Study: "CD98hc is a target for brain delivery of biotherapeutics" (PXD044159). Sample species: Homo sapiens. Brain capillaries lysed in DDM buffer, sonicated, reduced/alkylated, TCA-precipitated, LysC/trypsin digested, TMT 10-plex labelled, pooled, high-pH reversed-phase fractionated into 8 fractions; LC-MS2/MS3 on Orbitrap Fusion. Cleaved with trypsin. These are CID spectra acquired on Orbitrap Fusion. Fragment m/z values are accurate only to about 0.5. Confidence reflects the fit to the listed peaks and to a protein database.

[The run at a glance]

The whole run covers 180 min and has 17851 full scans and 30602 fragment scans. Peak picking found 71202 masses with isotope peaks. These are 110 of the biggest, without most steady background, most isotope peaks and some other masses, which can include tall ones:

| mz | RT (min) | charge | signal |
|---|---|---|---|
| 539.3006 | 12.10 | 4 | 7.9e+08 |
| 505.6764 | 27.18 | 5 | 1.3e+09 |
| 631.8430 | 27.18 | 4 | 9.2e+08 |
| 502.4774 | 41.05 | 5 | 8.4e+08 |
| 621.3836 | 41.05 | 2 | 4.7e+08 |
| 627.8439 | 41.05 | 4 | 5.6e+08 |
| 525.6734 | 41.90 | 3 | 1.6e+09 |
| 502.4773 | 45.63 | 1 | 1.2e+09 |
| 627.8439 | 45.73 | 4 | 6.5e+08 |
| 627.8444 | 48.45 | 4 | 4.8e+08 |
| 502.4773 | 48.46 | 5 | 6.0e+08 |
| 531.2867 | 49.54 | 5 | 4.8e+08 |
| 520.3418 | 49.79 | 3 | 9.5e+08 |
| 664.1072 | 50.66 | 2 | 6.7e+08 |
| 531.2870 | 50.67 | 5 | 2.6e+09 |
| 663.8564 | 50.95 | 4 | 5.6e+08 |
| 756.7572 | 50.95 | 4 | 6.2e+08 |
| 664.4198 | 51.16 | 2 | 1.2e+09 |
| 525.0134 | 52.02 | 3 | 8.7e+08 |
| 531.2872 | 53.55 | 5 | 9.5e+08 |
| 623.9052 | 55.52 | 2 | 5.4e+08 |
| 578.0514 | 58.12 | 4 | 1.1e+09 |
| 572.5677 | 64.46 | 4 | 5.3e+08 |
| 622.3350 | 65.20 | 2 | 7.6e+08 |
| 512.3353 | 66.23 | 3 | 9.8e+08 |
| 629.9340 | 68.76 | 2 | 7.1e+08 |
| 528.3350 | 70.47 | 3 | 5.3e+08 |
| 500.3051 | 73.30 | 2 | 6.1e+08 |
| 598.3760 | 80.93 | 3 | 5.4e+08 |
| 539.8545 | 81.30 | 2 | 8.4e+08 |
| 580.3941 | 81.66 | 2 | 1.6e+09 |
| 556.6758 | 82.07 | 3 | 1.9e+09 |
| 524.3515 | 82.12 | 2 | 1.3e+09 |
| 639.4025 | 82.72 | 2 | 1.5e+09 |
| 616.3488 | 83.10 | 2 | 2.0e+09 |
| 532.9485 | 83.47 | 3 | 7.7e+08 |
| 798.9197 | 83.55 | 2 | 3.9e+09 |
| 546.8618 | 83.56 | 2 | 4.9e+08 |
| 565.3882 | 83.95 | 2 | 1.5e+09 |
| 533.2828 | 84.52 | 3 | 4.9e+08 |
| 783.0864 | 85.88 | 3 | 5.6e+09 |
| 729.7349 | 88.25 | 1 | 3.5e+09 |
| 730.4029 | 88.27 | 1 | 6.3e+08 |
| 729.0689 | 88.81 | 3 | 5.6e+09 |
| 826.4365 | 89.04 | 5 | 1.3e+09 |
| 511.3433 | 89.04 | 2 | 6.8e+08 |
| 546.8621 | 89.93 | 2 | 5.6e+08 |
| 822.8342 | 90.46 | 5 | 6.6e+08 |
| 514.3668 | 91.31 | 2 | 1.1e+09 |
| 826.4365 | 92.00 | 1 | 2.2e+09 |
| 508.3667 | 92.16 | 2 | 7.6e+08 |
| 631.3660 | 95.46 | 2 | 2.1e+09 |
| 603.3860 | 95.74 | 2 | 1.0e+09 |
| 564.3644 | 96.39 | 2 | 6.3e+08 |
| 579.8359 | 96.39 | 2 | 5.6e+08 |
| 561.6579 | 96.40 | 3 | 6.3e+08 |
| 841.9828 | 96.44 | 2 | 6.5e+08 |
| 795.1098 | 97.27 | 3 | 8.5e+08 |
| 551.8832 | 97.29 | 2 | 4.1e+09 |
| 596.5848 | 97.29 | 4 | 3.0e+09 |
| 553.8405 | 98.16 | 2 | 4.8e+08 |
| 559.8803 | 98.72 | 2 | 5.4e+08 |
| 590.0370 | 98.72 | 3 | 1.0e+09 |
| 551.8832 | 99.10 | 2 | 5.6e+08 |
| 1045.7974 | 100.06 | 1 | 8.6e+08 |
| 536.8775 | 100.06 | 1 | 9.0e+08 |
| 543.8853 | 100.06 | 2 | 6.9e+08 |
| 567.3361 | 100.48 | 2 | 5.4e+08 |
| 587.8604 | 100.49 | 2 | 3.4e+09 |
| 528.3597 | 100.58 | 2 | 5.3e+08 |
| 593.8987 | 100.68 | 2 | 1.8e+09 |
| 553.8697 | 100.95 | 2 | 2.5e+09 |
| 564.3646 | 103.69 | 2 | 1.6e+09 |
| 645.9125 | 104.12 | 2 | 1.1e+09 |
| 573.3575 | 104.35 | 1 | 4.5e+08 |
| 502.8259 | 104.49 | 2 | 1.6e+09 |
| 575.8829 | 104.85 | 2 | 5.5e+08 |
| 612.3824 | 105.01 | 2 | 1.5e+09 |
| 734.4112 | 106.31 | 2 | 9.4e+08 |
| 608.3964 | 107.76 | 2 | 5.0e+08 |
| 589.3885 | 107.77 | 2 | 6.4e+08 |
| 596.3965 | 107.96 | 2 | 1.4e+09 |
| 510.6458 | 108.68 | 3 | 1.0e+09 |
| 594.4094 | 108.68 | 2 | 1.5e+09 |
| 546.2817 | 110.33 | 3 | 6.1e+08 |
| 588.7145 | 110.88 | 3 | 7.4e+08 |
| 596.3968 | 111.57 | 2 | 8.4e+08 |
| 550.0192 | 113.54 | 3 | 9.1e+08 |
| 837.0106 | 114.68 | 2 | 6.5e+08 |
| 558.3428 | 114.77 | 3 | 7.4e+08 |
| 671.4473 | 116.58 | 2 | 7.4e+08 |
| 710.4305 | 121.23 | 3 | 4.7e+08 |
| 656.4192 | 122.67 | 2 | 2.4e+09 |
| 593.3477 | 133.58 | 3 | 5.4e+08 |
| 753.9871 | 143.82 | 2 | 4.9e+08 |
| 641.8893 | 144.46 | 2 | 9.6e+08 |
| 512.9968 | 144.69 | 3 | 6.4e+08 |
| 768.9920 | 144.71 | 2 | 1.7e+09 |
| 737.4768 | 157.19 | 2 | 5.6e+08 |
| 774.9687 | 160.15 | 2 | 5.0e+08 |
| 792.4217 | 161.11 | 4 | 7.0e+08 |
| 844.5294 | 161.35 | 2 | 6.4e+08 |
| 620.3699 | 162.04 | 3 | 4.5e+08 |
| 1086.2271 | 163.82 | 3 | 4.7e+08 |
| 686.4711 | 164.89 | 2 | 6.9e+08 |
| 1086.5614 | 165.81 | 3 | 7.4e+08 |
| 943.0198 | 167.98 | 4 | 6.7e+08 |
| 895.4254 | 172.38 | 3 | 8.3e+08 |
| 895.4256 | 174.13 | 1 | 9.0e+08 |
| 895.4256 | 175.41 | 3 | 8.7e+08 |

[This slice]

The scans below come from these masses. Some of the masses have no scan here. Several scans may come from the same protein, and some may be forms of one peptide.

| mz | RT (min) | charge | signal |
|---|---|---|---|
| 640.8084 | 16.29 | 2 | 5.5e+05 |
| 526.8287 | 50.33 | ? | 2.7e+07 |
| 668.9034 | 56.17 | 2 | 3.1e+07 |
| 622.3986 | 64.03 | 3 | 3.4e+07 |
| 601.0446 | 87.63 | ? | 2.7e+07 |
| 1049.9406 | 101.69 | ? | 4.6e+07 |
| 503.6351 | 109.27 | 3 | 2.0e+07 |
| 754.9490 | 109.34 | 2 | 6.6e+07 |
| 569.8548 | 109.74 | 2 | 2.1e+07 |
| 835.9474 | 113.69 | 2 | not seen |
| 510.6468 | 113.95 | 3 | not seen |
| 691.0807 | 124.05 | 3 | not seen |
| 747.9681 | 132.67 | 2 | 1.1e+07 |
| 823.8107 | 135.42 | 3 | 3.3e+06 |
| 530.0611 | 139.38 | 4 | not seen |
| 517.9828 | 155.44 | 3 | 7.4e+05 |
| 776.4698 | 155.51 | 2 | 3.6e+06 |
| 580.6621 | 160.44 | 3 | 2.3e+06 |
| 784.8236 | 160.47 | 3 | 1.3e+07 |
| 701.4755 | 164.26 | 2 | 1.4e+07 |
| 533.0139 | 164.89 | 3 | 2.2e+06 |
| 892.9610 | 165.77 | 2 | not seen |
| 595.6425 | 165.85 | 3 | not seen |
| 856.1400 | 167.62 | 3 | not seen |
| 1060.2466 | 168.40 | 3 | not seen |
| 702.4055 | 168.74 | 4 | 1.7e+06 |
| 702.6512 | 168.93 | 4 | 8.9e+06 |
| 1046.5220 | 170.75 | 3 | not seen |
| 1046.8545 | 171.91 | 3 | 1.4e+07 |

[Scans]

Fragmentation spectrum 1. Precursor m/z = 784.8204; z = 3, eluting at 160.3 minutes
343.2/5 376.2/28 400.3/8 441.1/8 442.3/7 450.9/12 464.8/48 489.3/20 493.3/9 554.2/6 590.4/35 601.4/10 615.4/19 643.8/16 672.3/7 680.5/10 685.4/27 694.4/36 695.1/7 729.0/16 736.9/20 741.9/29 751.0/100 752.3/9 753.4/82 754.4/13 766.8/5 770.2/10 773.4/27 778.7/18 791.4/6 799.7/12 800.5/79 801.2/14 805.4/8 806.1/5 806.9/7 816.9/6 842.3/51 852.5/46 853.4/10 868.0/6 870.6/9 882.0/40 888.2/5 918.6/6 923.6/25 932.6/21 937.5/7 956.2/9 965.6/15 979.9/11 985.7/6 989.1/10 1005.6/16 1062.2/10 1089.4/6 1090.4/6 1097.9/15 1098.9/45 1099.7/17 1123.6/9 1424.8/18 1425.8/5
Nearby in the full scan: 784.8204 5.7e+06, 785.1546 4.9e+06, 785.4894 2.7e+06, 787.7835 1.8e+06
Peptide candidates: {"[+229.1629]-LVK[+229.1629]EGPFGTLVYTIK[+229.1629]": "high, 99%"}
Assigned peaks: 343.2 b1 | 376.2 y1 | 400.3 b3 2+ | 442.3 b2 | 464.8 b4 2+ | 489.3 y2 | 493.3 b5 2+ | 590.4 y3 | 615.4 b7 2+ | 643.8 b8 2+ | 685.4 b9-H2O 2+ | 694.4 b9 2+ | 741.9 b10-H2O 2+ | 751.0 b10 2+ | 753.4 y4 | 754.4 y4 13C | 778.7 precursor-H2O 3+ | 791.4 b11-H2O 2+ | 800.5 b11 2+ | 852.5 y5 | 853.4 y5 13C | 882.0 b12 2+ | 923.6 b13-H2O 2+ | 932.6 b13 2+ | 956.2 y13 2+ | 965.6 y6 | 985.7 b5 | 989.1 b14 2+ | 1005.6 y14 2+ | 1123.6 y8 | 1424.8 y11 | 1425.8 y11 13C

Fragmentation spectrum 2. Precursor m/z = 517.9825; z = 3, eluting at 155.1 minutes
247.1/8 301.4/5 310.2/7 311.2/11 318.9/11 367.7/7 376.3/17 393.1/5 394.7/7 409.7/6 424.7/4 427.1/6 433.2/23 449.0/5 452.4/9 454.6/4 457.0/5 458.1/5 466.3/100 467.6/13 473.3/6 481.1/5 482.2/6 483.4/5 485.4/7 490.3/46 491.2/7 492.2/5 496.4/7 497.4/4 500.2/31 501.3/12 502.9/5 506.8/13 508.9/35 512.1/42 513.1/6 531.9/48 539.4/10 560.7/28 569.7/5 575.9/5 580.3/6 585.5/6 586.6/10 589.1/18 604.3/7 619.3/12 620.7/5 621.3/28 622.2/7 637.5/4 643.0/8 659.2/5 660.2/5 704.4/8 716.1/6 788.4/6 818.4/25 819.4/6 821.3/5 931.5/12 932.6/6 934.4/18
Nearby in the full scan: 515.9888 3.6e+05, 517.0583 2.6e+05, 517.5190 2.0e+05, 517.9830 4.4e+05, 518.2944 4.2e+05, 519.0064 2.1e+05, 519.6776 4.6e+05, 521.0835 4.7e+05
Peptide candidates: {"[+229.1629]-FLTINIMNK[+229.1629]": "high, 99%"}
Assigned peaks: 311.2 y3 2+ | 367.7 y4 2+ | 376.3 y1 | 424.7 y5 2+ | 466.3 b6 2+ | 490.3 y2 or b2 | 512.1 precursor-H2O 3+ | 531.9 y7 2+ or b7 2+ | 589.1 b8 2+ | 604.3 y3-NH3 | 621.3 y3 | 622.2 y3 13C | 704.4 b4 | 818.4 b5 | 819.4 b5 13C | 931.5 b6 | 932.6 b6 13C

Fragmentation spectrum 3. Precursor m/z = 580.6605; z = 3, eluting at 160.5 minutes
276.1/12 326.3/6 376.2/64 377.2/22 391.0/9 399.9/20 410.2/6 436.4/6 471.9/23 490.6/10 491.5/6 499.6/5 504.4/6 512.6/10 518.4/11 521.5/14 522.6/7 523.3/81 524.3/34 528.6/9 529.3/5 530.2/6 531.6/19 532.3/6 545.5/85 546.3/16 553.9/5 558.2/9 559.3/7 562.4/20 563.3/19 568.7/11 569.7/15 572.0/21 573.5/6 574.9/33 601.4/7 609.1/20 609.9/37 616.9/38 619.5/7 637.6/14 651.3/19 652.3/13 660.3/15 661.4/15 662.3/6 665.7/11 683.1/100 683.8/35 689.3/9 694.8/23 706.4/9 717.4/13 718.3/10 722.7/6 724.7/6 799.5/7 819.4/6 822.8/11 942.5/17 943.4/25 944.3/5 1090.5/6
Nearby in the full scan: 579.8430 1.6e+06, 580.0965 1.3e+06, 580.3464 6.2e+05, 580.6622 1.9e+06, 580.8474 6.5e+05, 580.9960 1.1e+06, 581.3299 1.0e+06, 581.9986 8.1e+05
Peptide candidates: {"[+229.1629]-LWMGPQFQFK[+229.1629]": "high, 99%"}
Assigned peaks: 326.3 y3 2+ | 376.2 y1 | 377.2 y1 13C | 399.9 y4 2+ | 471.9 b6 2+ | 512.6 y6 2+ | 523.3 y2 | 524.3 y2 13C | 529.3 b2 | 545.5 b7 2+ | 574.9 precursor-H2O 3+ | 609.1 b8 2+ | 651.3 y3 | 660.3 b3 | 683.1 b9 2+ | 717.4 b4 | 942.5 b6

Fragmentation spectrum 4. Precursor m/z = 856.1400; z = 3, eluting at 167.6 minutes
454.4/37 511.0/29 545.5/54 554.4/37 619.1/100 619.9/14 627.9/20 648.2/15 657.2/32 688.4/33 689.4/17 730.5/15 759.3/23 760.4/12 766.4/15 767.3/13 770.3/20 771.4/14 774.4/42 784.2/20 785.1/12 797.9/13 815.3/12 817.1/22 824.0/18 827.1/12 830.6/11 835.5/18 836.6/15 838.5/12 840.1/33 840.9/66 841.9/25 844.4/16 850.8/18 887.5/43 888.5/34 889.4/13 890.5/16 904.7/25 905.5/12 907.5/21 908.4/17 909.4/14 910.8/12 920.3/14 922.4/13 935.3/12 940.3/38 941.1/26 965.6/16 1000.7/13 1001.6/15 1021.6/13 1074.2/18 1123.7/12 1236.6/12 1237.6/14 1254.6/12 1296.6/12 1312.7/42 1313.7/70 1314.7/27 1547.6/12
Peptide candidates: {"[+229.1629]-ITYYHLSFPTNIQAPAVVFR": "fairly high, 90%"}
Assigned peaks: 454.4 b5 2+ | 511.0 b6 2+ | 554.4 b7 2+ | 627.9 b8 2+ | 657.2 y12 2+ | 688.4 y6 | 689.4 y6 13C | 730.5 y13 2+ | 759.3 y7 | 760.4 y7 13C | 770.3 b4 | 774.4 y14 2+ | 830.6 y15 2+ | 840.9 b12 2+ | 887.5 y8 | 904.7 b13 2+ | 907.5 b5 | 940.3 b14 2+ | 1000.7 y9 | 1236.6 b8-H2O | 1254.6 b8 | 1312.7 y12

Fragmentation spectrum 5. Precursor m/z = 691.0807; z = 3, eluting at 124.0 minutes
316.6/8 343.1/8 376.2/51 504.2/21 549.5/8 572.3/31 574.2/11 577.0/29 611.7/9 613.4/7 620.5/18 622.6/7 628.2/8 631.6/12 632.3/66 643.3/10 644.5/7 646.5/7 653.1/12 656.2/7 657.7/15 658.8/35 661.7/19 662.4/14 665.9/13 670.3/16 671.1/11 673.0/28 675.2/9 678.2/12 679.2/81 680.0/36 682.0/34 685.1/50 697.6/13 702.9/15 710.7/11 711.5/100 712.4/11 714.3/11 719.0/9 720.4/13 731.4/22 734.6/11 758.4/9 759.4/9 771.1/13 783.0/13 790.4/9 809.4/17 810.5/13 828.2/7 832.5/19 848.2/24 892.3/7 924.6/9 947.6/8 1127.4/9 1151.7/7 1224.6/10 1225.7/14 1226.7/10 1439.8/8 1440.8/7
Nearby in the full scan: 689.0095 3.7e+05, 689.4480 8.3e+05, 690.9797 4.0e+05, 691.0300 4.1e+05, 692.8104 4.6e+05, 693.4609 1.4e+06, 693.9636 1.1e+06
Peptide candidates: {"[+229.1629]-LGIAILNGGNSTVQQK[+229.1629]": "high, 99%"}
Assigned peaks: 343.1 b1 | 376.2 y1 | 504.2 y2 | 574.2 y9 2+ | 577.0 b10 2+ | 620.5 b11 2+ | 631.6 y10 2+ | 632.3 y3 | 685.1 precursor-H2O 3+ | 711.5 b13-H2O 2+ | 720.4 b13 2+ | 731.4 y4 | 832.5 y5 | 924.6 b7 | 1439.8 b13 | 1440.8 b13 13C

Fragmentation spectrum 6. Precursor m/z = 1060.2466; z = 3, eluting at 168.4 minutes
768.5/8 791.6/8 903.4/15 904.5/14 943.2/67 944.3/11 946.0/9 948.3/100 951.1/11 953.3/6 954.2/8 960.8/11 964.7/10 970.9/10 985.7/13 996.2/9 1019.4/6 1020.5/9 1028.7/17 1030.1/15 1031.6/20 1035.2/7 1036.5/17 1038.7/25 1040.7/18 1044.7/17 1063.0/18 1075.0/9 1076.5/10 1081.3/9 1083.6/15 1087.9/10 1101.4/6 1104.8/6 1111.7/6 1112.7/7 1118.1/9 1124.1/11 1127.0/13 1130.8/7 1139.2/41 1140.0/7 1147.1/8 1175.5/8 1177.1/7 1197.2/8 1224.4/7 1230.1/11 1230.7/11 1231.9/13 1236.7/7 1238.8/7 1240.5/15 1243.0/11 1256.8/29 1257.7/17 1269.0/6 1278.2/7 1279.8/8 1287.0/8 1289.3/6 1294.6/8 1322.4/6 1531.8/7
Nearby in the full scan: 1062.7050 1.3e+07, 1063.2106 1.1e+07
Peptide candidates: {"[+229.1629]-FTFYDGPPFATGLPHYGHILAGTIK[+229.1629]": "fairly high, 90%"}
Assigned peaks: 768.5 y12 2+ | 903.4 b5 | 1040.7 b17-H2O 2+ | 1101.4 y19-H2O 2+ | 1118.1 b18 2+

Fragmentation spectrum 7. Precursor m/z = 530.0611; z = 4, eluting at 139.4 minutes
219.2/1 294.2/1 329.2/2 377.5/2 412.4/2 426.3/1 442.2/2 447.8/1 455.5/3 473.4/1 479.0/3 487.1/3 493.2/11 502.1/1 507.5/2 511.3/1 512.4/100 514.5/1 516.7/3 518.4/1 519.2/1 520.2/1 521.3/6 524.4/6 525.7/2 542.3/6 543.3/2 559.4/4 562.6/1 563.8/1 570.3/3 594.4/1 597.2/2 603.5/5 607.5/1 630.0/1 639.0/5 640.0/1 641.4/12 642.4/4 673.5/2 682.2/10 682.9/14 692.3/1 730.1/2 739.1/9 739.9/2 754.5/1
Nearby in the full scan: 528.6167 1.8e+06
Peptide candidates: {"[+229.1629]-LAAGVLSAFHHTLQLGPR": "high, 99%"}
Assigned peaks: 493.2 y13 3+ | 524.4 b4-H2O | 542.3 b4 | 543.3 b4 13C | 570.3 y5 | 603.5 y10 2+ | 639.0 y11 2+ | 641.4 b5 | 642.4 b5 13C | 682.2 y12 2+ | 739.1 y13 2+

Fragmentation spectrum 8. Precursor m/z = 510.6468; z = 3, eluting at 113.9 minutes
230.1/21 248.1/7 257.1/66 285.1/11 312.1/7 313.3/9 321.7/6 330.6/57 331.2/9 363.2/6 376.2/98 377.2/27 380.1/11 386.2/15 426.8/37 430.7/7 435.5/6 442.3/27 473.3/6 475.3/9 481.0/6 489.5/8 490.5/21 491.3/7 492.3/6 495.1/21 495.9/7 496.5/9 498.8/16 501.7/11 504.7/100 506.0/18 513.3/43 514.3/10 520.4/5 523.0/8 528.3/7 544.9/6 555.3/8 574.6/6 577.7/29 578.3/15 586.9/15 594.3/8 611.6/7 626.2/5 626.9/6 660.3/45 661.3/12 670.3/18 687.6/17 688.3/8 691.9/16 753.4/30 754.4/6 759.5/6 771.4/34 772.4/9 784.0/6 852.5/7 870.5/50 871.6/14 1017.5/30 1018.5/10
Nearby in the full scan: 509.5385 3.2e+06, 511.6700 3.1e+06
Peptide candidates: {"[+229.1629]-LVPMTVFHK[+229.1629]": "high, 99%"}
Assigned peaks: 257.1 y2 2+ | 330.6 y3 2+ | 376.2 y1 | 377.2 y1 13C | 380.1 y4 2+ | 386.2 b5 2+ | 426.8 b6-H2O 2+ | 430.7 y5 2+ | 442.3 b2 | 496.5 y6 2+ | 504.7 precursor-H2O 3+ | 513.3 y2 | 514.3 y2 13C | 544.9 y7 2+ | 577.7 b8 2+ | 594.3 y8 2+ | 660.3 y3 | 661.3 y3 13C | 670.3 b4 | 753.4 b5-H2O | 754.4 b5-H2O 13C | 759.5 y4 | 771.4 b5 | 772.4 b5 13C | 852.5 b6-H2O | 870.5 b6 | 871.6 b6 13C | 1017.5 b7 | 1018.5 b7 13C

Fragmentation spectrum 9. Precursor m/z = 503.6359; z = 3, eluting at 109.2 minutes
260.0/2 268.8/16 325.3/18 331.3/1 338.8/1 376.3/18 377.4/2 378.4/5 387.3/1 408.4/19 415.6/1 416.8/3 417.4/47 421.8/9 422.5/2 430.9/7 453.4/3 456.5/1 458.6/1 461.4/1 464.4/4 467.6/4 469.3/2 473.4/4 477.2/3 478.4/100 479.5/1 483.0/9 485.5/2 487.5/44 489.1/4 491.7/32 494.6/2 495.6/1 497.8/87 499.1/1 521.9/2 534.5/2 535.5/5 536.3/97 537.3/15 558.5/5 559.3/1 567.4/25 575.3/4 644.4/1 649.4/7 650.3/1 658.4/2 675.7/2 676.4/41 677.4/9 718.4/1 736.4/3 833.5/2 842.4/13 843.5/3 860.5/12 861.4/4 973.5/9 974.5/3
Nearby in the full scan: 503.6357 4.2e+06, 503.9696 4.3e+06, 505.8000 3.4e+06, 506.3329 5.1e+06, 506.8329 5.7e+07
Peptide candidates: {"[+229.1629]-VVFTPSIC[+57.0215]K[+229.1629]": "high, 99%"}
Assigned peaks: 268.8 y2 2+ | 325.3 y3 2+ | 376.3 y1 | 377.4 y1 13C | 378.4 b5-H2O 2+ | 408.4 y5-H2O 2+ | 417.4 y5 2+ | 421.8 b6-H2O 2+ | 430.9 b6 2+ | 478.4 b7-H2O 2+ | 487.5 b7 2+ | 497.8 precursor-H2O 3+ | 536.3 y2 | 537.3 y2 13C | 567.4 b8 2+ | 575.3 b3 | 649.4 y3 | 650.3 y3 13C | 658.4 b4-H2O | 676.4 b4 | 677.4 b4 13C | 736.4 y4 | 833.5 y5 | 842.4 b6-H2O | 843.5 b6-H2O 13C | 860.5 b6 | 861.4 b6 13C | 973.5 b7 | 974.5 b7 13C

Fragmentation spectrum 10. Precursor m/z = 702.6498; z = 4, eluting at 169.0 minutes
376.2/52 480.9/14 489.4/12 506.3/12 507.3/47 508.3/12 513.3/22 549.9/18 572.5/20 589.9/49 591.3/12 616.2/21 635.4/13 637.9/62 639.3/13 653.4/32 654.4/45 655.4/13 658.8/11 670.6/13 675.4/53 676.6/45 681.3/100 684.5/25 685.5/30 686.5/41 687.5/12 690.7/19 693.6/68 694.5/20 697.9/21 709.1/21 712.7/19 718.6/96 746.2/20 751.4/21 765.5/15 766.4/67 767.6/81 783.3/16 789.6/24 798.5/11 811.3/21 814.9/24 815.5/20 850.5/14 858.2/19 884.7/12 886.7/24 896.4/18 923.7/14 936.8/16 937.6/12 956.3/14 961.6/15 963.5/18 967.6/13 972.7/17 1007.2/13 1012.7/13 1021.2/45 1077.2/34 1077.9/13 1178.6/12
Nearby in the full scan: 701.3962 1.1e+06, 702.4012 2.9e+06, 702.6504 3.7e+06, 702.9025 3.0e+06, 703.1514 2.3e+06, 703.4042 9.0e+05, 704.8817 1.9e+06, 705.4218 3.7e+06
Peptide candidates: {"[+229.1629]-QLVDYIHNGFLVPVMGPALHK[+229.1629] picked at isotope +1": "fairly high, 85%", "[+229.1629]-QLVDYIHN[+0.9840]GFLVPVMGPALHK[+229.1629]": "very low, 10%"}
Assigned peaks for the leading candidate: 376.2 y1 | 513.3 y2 | 549.9 b7 2+ | 589.9 y9 2+ | 635.4 b9 2+ | 639.3 y10 2+ | 685.5 b4 | 709.1 b10 2+ | 765.5 b11 2+ | 814.9 b12 2+ | 923.7 y15 2+ | 961.6 b6 | 1007.2 b16 2+ | 1178.6 y9

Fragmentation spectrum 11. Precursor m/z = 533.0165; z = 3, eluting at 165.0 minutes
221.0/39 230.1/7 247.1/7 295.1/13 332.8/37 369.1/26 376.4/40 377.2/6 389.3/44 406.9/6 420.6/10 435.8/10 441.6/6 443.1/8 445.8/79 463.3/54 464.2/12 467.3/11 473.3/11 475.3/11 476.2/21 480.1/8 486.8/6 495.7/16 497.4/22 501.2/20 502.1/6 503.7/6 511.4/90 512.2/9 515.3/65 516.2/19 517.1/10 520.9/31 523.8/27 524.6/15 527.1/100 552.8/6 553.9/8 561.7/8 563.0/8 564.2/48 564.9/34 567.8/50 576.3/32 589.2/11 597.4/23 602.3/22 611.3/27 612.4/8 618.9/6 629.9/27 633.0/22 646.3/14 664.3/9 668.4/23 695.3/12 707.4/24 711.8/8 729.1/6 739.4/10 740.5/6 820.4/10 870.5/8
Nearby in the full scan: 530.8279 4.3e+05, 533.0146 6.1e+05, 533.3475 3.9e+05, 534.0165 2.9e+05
Peptide candidates: {"[+229.1629]-LLAHLLMLSK[+229.1629]": "high, 99%"}
Assigned peaks: 332.8 b4 2+ | 376.4 y1 | 377.2 y1 13C | 389.3 b5 2+ | 445.8 b6 2+ | 463.3 y2 | 464.2 y2 13C | 467.3 y6 2+ | 511.4 b7 2+ | 527.1 precursor-H2O 3+ | 567.8 b8 2+ | 576.3 y3 | 602.3 b9-H2O 2+ | 611.3 b9 2+ | 618.9 y9-H2O 2+ | 646.3 b4-H2O | 664.3 b4 | 707.4 y4 | 820.4 y5

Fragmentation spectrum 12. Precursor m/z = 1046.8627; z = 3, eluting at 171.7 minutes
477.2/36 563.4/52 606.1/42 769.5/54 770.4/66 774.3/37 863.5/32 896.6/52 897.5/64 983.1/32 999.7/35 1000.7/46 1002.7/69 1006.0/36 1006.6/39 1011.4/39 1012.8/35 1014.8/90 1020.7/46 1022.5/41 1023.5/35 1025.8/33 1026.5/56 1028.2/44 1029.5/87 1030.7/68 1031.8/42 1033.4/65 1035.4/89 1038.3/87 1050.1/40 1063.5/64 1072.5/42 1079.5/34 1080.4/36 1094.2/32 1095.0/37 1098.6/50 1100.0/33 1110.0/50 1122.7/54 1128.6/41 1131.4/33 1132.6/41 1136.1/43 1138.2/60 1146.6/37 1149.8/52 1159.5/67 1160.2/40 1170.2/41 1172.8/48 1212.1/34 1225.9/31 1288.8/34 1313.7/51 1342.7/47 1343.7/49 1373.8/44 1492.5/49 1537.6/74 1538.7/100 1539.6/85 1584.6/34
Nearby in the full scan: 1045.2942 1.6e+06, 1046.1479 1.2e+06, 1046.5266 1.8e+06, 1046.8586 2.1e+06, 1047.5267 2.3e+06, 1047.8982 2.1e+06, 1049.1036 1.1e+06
Peptide candidates: {"[+229.1629]-YAVWFGGSMLASTPEFYQVC[+57.0215]HTK[+229.1629] picked at isotope +1": "very low, 30%", "other": "medium, 70%"}
Assigned peaks: 477.2 y2 | 563.4 b3 | 774.3 y4 | 863.5 y12 2+ | 896.6 b5 | 1537.6 y10

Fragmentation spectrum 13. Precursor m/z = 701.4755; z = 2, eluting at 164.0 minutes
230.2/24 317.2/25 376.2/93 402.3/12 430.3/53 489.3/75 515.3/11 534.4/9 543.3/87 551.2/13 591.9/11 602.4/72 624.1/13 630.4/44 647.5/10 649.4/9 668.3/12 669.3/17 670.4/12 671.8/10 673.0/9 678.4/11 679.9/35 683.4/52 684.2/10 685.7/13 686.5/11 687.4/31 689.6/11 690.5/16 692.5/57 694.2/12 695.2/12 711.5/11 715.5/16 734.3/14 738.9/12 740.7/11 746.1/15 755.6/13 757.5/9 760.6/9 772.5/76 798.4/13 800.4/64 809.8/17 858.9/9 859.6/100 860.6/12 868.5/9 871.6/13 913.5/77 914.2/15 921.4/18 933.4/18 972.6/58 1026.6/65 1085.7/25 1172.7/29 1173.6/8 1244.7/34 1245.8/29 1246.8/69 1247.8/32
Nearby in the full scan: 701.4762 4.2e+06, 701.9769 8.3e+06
Peptide candidates: {"[+229.1629]-SLLSGLLIK[+229.1629]": "high, 99%"}
Assigned peaks: 317.2 b1 | 376.2 y1 | 402.3 a2 | 430.3 b2 | 489.3 y2 | 515.3 a3 | 543.3 b3 | 602.4 y3 | 630.4 b4 | 669.3 b5-H2O | 687.4 b5 | 692.5 precursor-H2O 2+ | 715.5 y4 | 772.5 y5 | 800.4 b6 | 859.6 y6 | 860.6 y6 13C | 913.5 b7 | 972.6 y7 | 1026.6 b8 | 1085.7 y8

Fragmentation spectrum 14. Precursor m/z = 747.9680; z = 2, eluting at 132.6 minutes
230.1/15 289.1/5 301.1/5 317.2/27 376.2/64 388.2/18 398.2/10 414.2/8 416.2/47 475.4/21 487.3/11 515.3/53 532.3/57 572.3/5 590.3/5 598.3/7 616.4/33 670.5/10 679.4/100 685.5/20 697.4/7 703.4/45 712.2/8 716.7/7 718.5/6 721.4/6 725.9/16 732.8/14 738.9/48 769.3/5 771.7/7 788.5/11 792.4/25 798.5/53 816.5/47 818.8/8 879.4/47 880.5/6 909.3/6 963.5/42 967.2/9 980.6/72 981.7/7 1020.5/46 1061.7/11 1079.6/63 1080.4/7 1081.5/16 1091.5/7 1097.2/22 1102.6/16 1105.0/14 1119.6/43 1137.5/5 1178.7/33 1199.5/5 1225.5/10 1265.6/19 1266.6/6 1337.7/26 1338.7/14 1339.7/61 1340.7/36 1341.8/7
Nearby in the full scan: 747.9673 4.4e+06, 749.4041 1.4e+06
Peptide candidates: {"[+229.1629]-SVVTSIFGVK[+229.1629]": "high, 99%"}
Assigned peaks: 289.1 a1 | 317.2 b1 | 376.2 y1 | 388.2 a2 | 398.2 b2-H2O | 416.2 b2 | 475.4 y2 | 487.3 a3 | 515.3 b3 | 532.3 y3 | 590.3 y9 2+ | 598.3 b4-H2O | 616.4 b4 | 679.4 y4 | 685.5 b5-H2O | 703.4 b5 | 738.9 precursor-H2O 2+ | 788.5 a6 | 792.4 y5 | 816.5 b6 | 879.4 y6 | 880.5 y6 13C | 963.5 b7 | 980.6 y7 | 981.7 y7 13C | 1020.5 b8 | 1079.6 y8 | 1102.6 b9-NH3 | 1119.6 b9 | 1178.7 y9

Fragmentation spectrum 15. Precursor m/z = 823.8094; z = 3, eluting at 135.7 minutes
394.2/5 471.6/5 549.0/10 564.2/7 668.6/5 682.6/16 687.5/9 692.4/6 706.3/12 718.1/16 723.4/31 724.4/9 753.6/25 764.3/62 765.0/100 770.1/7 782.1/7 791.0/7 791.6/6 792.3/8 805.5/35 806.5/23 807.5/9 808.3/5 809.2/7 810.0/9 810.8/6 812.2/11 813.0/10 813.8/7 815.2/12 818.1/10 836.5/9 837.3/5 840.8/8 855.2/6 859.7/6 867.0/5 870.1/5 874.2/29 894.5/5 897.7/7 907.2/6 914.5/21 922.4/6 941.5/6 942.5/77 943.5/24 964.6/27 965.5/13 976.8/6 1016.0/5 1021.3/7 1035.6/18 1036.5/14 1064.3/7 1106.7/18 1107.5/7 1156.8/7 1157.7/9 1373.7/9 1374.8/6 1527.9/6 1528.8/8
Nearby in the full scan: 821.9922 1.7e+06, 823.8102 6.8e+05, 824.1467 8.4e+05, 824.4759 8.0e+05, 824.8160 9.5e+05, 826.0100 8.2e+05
Peptide candidates: {"[+229.1629]-ITYVVHPGPGLAAGALPLSGPPR": "high, 99%"}
Assigned peaks: 549.0 b8 2+ | 682.6 b11 2+ | 687.5 y15 2+ | 706.3 b4 or y7-NH3 | 718.1 b12 2+ | 723.4 y7 | 724.4 y7 13C | 753.6 b13 2+ | 764.3 y17 2+ | 782.1 b14 2+ | 805.5 b5 | 806.5 b5 13C | 836.5 y8 | 837.3 y8 13C | 874.2 b16 2+ | 914.5 a6 | 942.5 b6 | 943.5 b6 13C | 964.6 y10 | 965.5 y10 13C | 1035.6 y11 | 1036.5 y11 13C | 1064.3 y22 2+ | 1106.7 y12 | 1107.5 y12 13C | 1373.7 y15 | 1374.8 y15 13C | 1527.9 y17

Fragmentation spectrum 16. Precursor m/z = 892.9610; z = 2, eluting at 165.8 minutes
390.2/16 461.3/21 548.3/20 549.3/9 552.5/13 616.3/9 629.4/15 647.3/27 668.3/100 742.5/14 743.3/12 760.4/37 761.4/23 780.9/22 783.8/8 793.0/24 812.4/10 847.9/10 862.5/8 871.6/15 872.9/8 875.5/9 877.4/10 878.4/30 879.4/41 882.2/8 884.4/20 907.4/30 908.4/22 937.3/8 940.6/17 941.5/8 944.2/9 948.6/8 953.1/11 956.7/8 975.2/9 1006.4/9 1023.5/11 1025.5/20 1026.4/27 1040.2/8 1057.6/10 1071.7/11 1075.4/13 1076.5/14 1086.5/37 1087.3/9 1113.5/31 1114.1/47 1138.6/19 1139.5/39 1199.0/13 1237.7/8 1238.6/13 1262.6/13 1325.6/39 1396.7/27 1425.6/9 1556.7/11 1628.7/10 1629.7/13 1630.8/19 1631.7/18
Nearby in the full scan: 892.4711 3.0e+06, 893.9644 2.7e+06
Peptide candidates: {"[+229.1629]-C[+57.0215]ASVIFPAWYWR": "high, 99%"}
Assigned peaks: 390.2 b1 | 461.3 b2 | 548.3 b3 | 549.3 b3 13C | 629.4 b4-H2O | 647.3 b4 | 760.4 b5 | 761.4 b5 13C | 878.4 y6 | 879.4 a6 | 907.4 b6 | 908.4 b6 13C | 1025.5 y7 | 1057.6 b8-H2O | 1138.6 y8 | 1237.7 y9 | 1396.7 a10

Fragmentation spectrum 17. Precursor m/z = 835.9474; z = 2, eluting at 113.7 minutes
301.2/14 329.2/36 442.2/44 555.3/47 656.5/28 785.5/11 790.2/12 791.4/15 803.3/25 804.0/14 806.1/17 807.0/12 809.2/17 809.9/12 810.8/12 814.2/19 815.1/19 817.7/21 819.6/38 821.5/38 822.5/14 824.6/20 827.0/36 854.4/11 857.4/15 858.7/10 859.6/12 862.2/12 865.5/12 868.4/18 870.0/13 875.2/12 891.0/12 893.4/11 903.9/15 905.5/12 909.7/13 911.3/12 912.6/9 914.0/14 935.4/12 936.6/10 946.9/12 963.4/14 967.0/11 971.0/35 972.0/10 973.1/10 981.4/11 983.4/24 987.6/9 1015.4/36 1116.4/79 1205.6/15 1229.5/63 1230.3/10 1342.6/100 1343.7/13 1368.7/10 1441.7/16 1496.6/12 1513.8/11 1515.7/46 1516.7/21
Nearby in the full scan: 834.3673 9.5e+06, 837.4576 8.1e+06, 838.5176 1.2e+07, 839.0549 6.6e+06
Peptide candidates: {"[+229.1629]-VLLTFC[+57.0215]NQYGAR": "high, 99%"}
Assigned peaks: 301.2 a1 | 329.2 b1 | 442.2 b2 | 555.3 b3 | 656.5 b4 | 785.5 b5-H2O | 803.3 b5 | 827.0 precursor-H2O 2+ | 868.4 y7 | 935.4 a6 | 963.4 b6 | 1015.4 y8 | 1116.4 y9 | 1205.6 b8 | 1229.5 y10 | 1230.3 y10 13C | 1342.6 y11 | 1343.7 y11 13C | 1368.7 b9 | 1496.6 b11

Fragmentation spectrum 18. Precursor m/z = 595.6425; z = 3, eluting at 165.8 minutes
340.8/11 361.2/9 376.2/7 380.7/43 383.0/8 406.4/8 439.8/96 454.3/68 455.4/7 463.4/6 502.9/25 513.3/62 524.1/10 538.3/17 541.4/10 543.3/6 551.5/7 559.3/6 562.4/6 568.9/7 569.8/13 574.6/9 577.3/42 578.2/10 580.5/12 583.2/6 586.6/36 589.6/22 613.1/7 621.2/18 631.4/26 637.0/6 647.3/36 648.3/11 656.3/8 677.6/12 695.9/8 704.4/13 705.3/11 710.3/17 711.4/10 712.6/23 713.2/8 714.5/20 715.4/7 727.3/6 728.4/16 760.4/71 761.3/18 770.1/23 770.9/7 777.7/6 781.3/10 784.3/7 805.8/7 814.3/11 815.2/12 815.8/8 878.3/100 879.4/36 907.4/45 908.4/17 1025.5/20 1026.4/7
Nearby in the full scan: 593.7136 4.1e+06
The same neutral mass as scan 16, in a different charge state and at about the same time. Recurring here: that scan's b4, b5, b6, y6 and y7.
Peptide candidates: {"[+229.1629]-C[+57.0215]ASVIFPAWYWR": "high, 99%"}
Assigned peaks: 361.2 y2 | 380.7 b5 2+ | 439.8 y6 2+ | 454.3 b6 2+ | 502.9 b7 2+ | 513.3 y7 2+ | 524.1 y3 | 538.3 b8 2+ | 569.8 y8 2+ | 589.6 precursor-H2O 3+ | 631.4 b9 2+ | 647.3 b4 | 648.3 b4 13C | 710.3 y4 | 760.4 b5 | 761.3 b5 13C | 781.3 y5 | 805.8 b11 2+ | 878.3 y6 | 879.4 y6 13C | 907.4 b6 | 908.4 b6 13C | 1025.5 y7 | 1026.4 y7 13C

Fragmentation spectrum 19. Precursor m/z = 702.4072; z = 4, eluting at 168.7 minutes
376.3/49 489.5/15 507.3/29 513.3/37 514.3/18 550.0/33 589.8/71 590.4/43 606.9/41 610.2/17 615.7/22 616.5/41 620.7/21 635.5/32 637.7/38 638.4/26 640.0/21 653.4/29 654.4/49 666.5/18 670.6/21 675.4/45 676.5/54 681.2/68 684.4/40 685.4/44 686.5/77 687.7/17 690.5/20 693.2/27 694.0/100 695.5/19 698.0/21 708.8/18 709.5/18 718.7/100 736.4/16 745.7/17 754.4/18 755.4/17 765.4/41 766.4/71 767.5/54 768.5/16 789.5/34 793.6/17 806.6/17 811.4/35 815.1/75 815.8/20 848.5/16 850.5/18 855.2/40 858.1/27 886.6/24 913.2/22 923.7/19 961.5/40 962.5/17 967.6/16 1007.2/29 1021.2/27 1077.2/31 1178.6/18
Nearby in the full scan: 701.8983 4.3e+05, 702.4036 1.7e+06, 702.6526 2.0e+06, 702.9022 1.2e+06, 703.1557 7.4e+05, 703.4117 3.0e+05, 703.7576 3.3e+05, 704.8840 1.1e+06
Peptide candidates: {"[+229.1629]-QLVDYIHNGFLVPVMGPALHK[+229.1629]": "fairly high, 90%"}
Assigned peaks: 376.3 y1 | 513.3 y2 | 550.0 b7 2+ | 606.9 b8 2+ | 635.5 b9 2+ | 685.4 b4 | 698.0 precursor-H2O 4+ | 708.8 b10 2+ | 765.4 b11 2+ | 815.1 b12 2+ | 848.5 b5 | 855.2 y14 2+ | 913.2 b14 2+ | 923.7 y15 2+ | 961.5 b6 | 962.5 b6 13C | 1007.2 b16 2+ | 1178.6 y9

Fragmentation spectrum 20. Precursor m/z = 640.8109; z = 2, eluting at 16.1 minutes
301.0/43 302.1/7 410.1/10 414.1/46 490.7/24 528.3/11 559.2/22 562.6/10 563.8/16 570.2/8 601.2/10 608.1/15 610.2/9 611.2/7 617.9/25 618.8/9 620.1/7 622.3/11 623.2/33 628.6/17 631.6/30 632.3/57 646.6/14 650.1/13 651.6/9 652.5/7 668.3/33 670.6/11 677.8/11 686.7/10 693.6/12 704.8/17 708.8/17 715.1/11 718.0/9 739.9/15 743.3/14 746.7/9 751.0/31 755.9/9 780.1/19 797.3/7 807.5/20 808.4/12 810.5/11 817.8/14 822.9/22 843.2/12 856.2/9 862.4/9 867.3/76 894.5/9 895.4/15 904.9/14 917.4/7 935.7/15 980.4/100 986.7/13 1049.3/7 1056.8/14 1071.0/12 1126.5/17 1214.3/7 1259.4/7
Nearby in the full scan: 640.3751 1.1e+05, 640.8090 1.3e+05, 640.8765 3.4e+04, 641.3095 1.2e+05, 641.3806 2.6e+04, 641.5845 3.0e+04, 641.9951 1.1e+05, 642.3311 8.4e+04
Peptide candidates: {"YHLGC[+57.0215]NC[+57.0215]K[+229.1629]": "high, 98%"}
Assigned peaks: 301.0 b2 | 414.1 b3 | 490.7 y6 2+ | 559.2 y7 2+ | 867.3 y5 | 980.4 y6

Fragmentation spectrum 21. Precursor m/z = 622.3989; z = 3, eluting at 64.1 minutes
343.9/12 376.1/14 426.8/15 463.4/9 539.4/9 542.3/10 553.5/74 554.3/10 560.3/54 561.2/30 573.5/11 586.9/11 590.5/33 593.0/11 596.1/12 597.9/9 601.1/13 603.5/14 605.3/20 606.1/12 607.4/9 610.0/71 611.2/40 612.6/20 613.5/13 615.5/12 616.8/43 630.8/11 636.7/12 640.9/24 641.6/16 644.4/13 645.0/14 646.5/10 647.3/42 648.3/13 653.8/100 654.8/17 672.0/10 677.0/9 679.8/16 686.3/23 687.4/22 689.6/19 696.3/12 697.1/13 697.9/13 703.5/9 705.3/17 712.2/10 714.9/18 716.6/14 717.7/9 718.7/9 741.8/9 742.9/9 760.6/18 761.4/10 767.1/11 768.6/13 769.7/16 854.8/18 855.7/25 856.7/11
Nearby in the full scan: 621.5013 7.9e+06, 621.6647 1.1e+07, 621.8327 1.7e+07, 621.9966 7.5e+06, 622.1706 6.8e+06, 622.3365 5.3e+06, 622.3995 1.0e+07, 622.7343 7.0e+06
Peptide candidates: {"[+229.1629]-VK[+229.1629]PPPQISPSK[+229.1629]": "high, 99%"}
Assigned peaks: 343.9 b2 2+ | 376.1 y1 | 463.4 y2 | 553.5 b6 2+ | 560.3 y3 | 590.5 y9 2+ | 610.0 b7 2+ | 647.3 y4 | 648.3 y4 13C | 653.8 b8 2+ | 686.3 b2

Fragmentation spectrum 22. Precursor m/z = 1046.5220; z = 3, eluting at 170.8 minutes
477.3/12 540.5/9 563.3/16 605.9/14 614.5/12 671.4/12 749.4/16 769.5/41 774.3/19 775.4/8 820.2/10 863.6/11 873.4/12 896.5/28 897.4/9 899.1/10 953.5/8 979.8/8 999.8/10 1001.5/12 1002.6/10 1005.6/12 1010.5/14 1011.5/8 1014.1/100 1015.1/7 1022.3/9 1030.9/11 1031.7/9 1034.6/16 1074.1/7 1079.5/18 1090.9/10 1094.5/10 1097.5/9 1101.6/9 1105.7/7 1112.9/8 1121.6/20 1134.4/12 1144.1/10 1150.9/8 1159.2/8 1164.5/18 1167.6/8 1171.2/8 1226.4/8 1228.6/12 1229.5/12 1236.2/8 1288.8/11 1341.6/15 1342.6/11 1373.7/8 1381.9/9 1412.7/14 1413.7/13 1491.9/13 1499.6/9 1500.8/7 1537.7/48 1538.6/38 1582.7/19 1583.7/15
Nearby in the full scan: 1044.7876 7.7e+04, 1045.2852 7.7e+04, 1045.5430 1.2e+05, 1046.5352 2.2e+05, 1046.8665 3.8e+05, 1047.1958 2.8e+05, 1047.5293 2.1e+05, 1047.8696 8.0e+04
Peptide candidates: {"[+229.1629]-YAVWFGGSMLASTPEFYQVC[+57.0215]HTK[+229.1629]": "high, 99%"}
Assigned peaks: 477.3 y2 | 563.3 b3 | 614.5 y3 | 749.4 b4 | 769.5 y10 2+ | 774.3 y4 | 775.4 y4 13C | 820.2 y11 2+ | 863.6 y12 2+ | 873.4 y5 | 896.5 b5 | 897.4 b5 13C | 899.1 y13 2+ | 953.5 b6 | 1001.5 y6 | 1010.5 b7 | 1011.5 b7 13C | 1079.5 b8-H2O | 1097.5 b8 | 1121.6 y18 2+ | 1164.5 y7 | 1228.6 b9 | 1341.6 b10 | 1342.6 b10 13C | 1381.9 b22 2+ | 1412.7 b11 | 1413.7 b11 13C | 1499.6 b12 | 1500.8 b12 13C | 1537.7 y10 | 1538.6 y10 13C | 1582.7 b13-H2O | 1583.7 b13-H2O 13C

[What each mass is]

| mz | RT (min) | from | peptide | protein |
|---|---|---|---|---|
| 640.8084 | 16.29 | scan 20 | YHLGC[+57.0215]NC[+57.0215]K[+229.1629] | TIMP3 |
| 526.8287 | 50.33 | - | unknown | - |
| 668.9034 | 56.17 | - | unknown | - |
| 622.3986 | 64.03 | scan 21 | [+229.1629]-VK[+229.1629]PPPQISPSK[+229.1629] | BCAS3 |
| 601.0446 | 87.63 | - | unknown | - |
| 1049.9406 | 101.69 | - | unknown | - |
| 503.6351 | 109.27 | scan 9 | [+229.1629]-VVFTPSIC[+57.0215]K[+229.1629] | LTBP1 |
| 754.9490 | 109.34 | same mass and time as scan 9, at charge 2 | [+229.1629]-VVFTPSIC[+57.0215]K[+229.1629] | LTBP1 |
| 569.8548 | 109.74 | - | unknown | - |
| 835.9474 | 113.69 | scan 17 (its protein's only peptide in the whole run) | [+229.1629]-VLLTFC[+57.0215]NQYGAR | RIPOR1 (rests on one peptide) |
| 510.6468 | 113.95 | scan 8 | [+229.1629]-LVPMTVFHK[+229.1629] | PREPL |
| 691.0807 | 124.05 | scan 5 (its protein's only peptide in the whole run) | [+229.1629]-LGIAILNGGNSTVQQK[+229.1629] | RYR2 (rests on one peptide) |
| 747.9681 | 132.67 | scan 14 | [+229.1629]-SVVTSIFGVK[+229.1629] | IARS1 |
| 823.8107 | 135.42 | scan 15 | [+229.1629]-ITYVVHPGPGLAAGALPLSGPPR | LTBP1 |
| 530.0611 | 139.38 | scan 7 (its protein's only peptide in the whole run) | [+229.1629]-LAAGVLSAFHHTLQLGPR | IL17D (rests on one peptide) |
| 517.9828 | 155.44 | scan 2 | [+229.1629]-FLTINIMNK[+229.1629] | PREPL |
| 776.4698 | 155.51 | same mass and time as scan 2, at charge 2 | [+229.1629]-FLTINIMNK[+229.1629] | PREPL |
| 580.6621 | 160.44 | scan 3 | [+229.1629]-LWMGPQFQFK[+229.1629] | BCAS3 |
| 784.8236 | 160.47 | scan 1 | [+229.1629]-LVK[+229.1629]EGPFGTLVYTIK[+229.1629] | TIMP3 |
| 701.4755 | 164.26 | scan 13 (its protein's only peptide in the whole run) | [+229.1629]-SLLSGLLIK[+229.1629] | AKT3 (rests on one peptide) |
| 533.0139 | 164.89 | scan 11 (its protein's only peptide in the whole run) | [+229.1629]-LLAHLLMLSK[+229.1629] | SESN1 (rests on one peptide) |
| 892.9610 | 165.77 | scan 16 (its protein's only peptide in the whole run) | [+229.1629]-C[+57.0215]ASVIFPAWYWR | MRGPRF (rests on one peptide) |
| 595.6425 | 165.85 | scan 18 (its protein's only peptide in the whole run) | [+229.1629]-C[+57.0215]ASVIFPAWYWR | MRGPRF (rests on one peptide) |
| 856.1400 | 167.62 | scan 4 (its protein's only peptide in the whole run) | [+229.1629]-ITYYHLSFPTNIQAPAVVFR | FBLN1 (rests on one peptide) |
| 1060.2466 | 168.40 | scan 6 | [+229.1629]-FTFYDGPPFATGLPHYGHILAGTIK[+229.1629] | IARS1 |
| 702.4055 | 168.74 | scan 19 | [+229.1629]-QLVDYIHNGFLVPVMGPALHK[+229.1629] | FHIP1B |
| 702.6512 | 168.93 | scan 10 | [+229.1629]-QLVDYIHNGFLVPVMGPALHK[+229.1629] picked at isotope +1 | FHIP1B |
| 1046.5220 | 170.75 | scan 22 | [+229.1629]-YAVWFGGSMLASTPEFYQVC[+57.0215]HTK[+229.1629] | ACTR3 |
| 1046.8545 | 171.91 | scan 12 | [+229.1629]-YAVWFGGSMLASTPEFYQVC[+57.0215]HTK[+229.1629] picked at isotope +1 (only a guess) | ACTR3, if the peptide is right |

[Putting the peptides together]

- Scans 1 and 20: 2 peptides of Metalloproteinase inhibitor 3 (TIMP3, P35625). These scans cover residues 51-65 and 139-146 of its 211 residues.
- Scans 2 and 8: 2 peptides of Prolyl endopeptidase-like (PREPL, Q4J6C6). These scans cover residues 264-272 and 455-463 of its 727 residues.
- Scans 3 and 21: 2 peptides of BCAS3 microtubule associated cell migration factor (BCAS3, Q9H6U6). These scans cover residues 563-573 and 738-747 of its 928 residues.
- Scans 6 and 14: 2 peptides of Isoleucine--tRNA ligase, cytoplasmic (IARS1, P41252). These scans cover residues 41-65 and 1116-1125 of its 1262 residues.
- Scans 9 and 15: 2 peptides of Latent-transforming growth factor beta-binding protein 1 (LTBP1, Q14766). These scans cover residues 28-50 and 354-362 of its 1721 residues.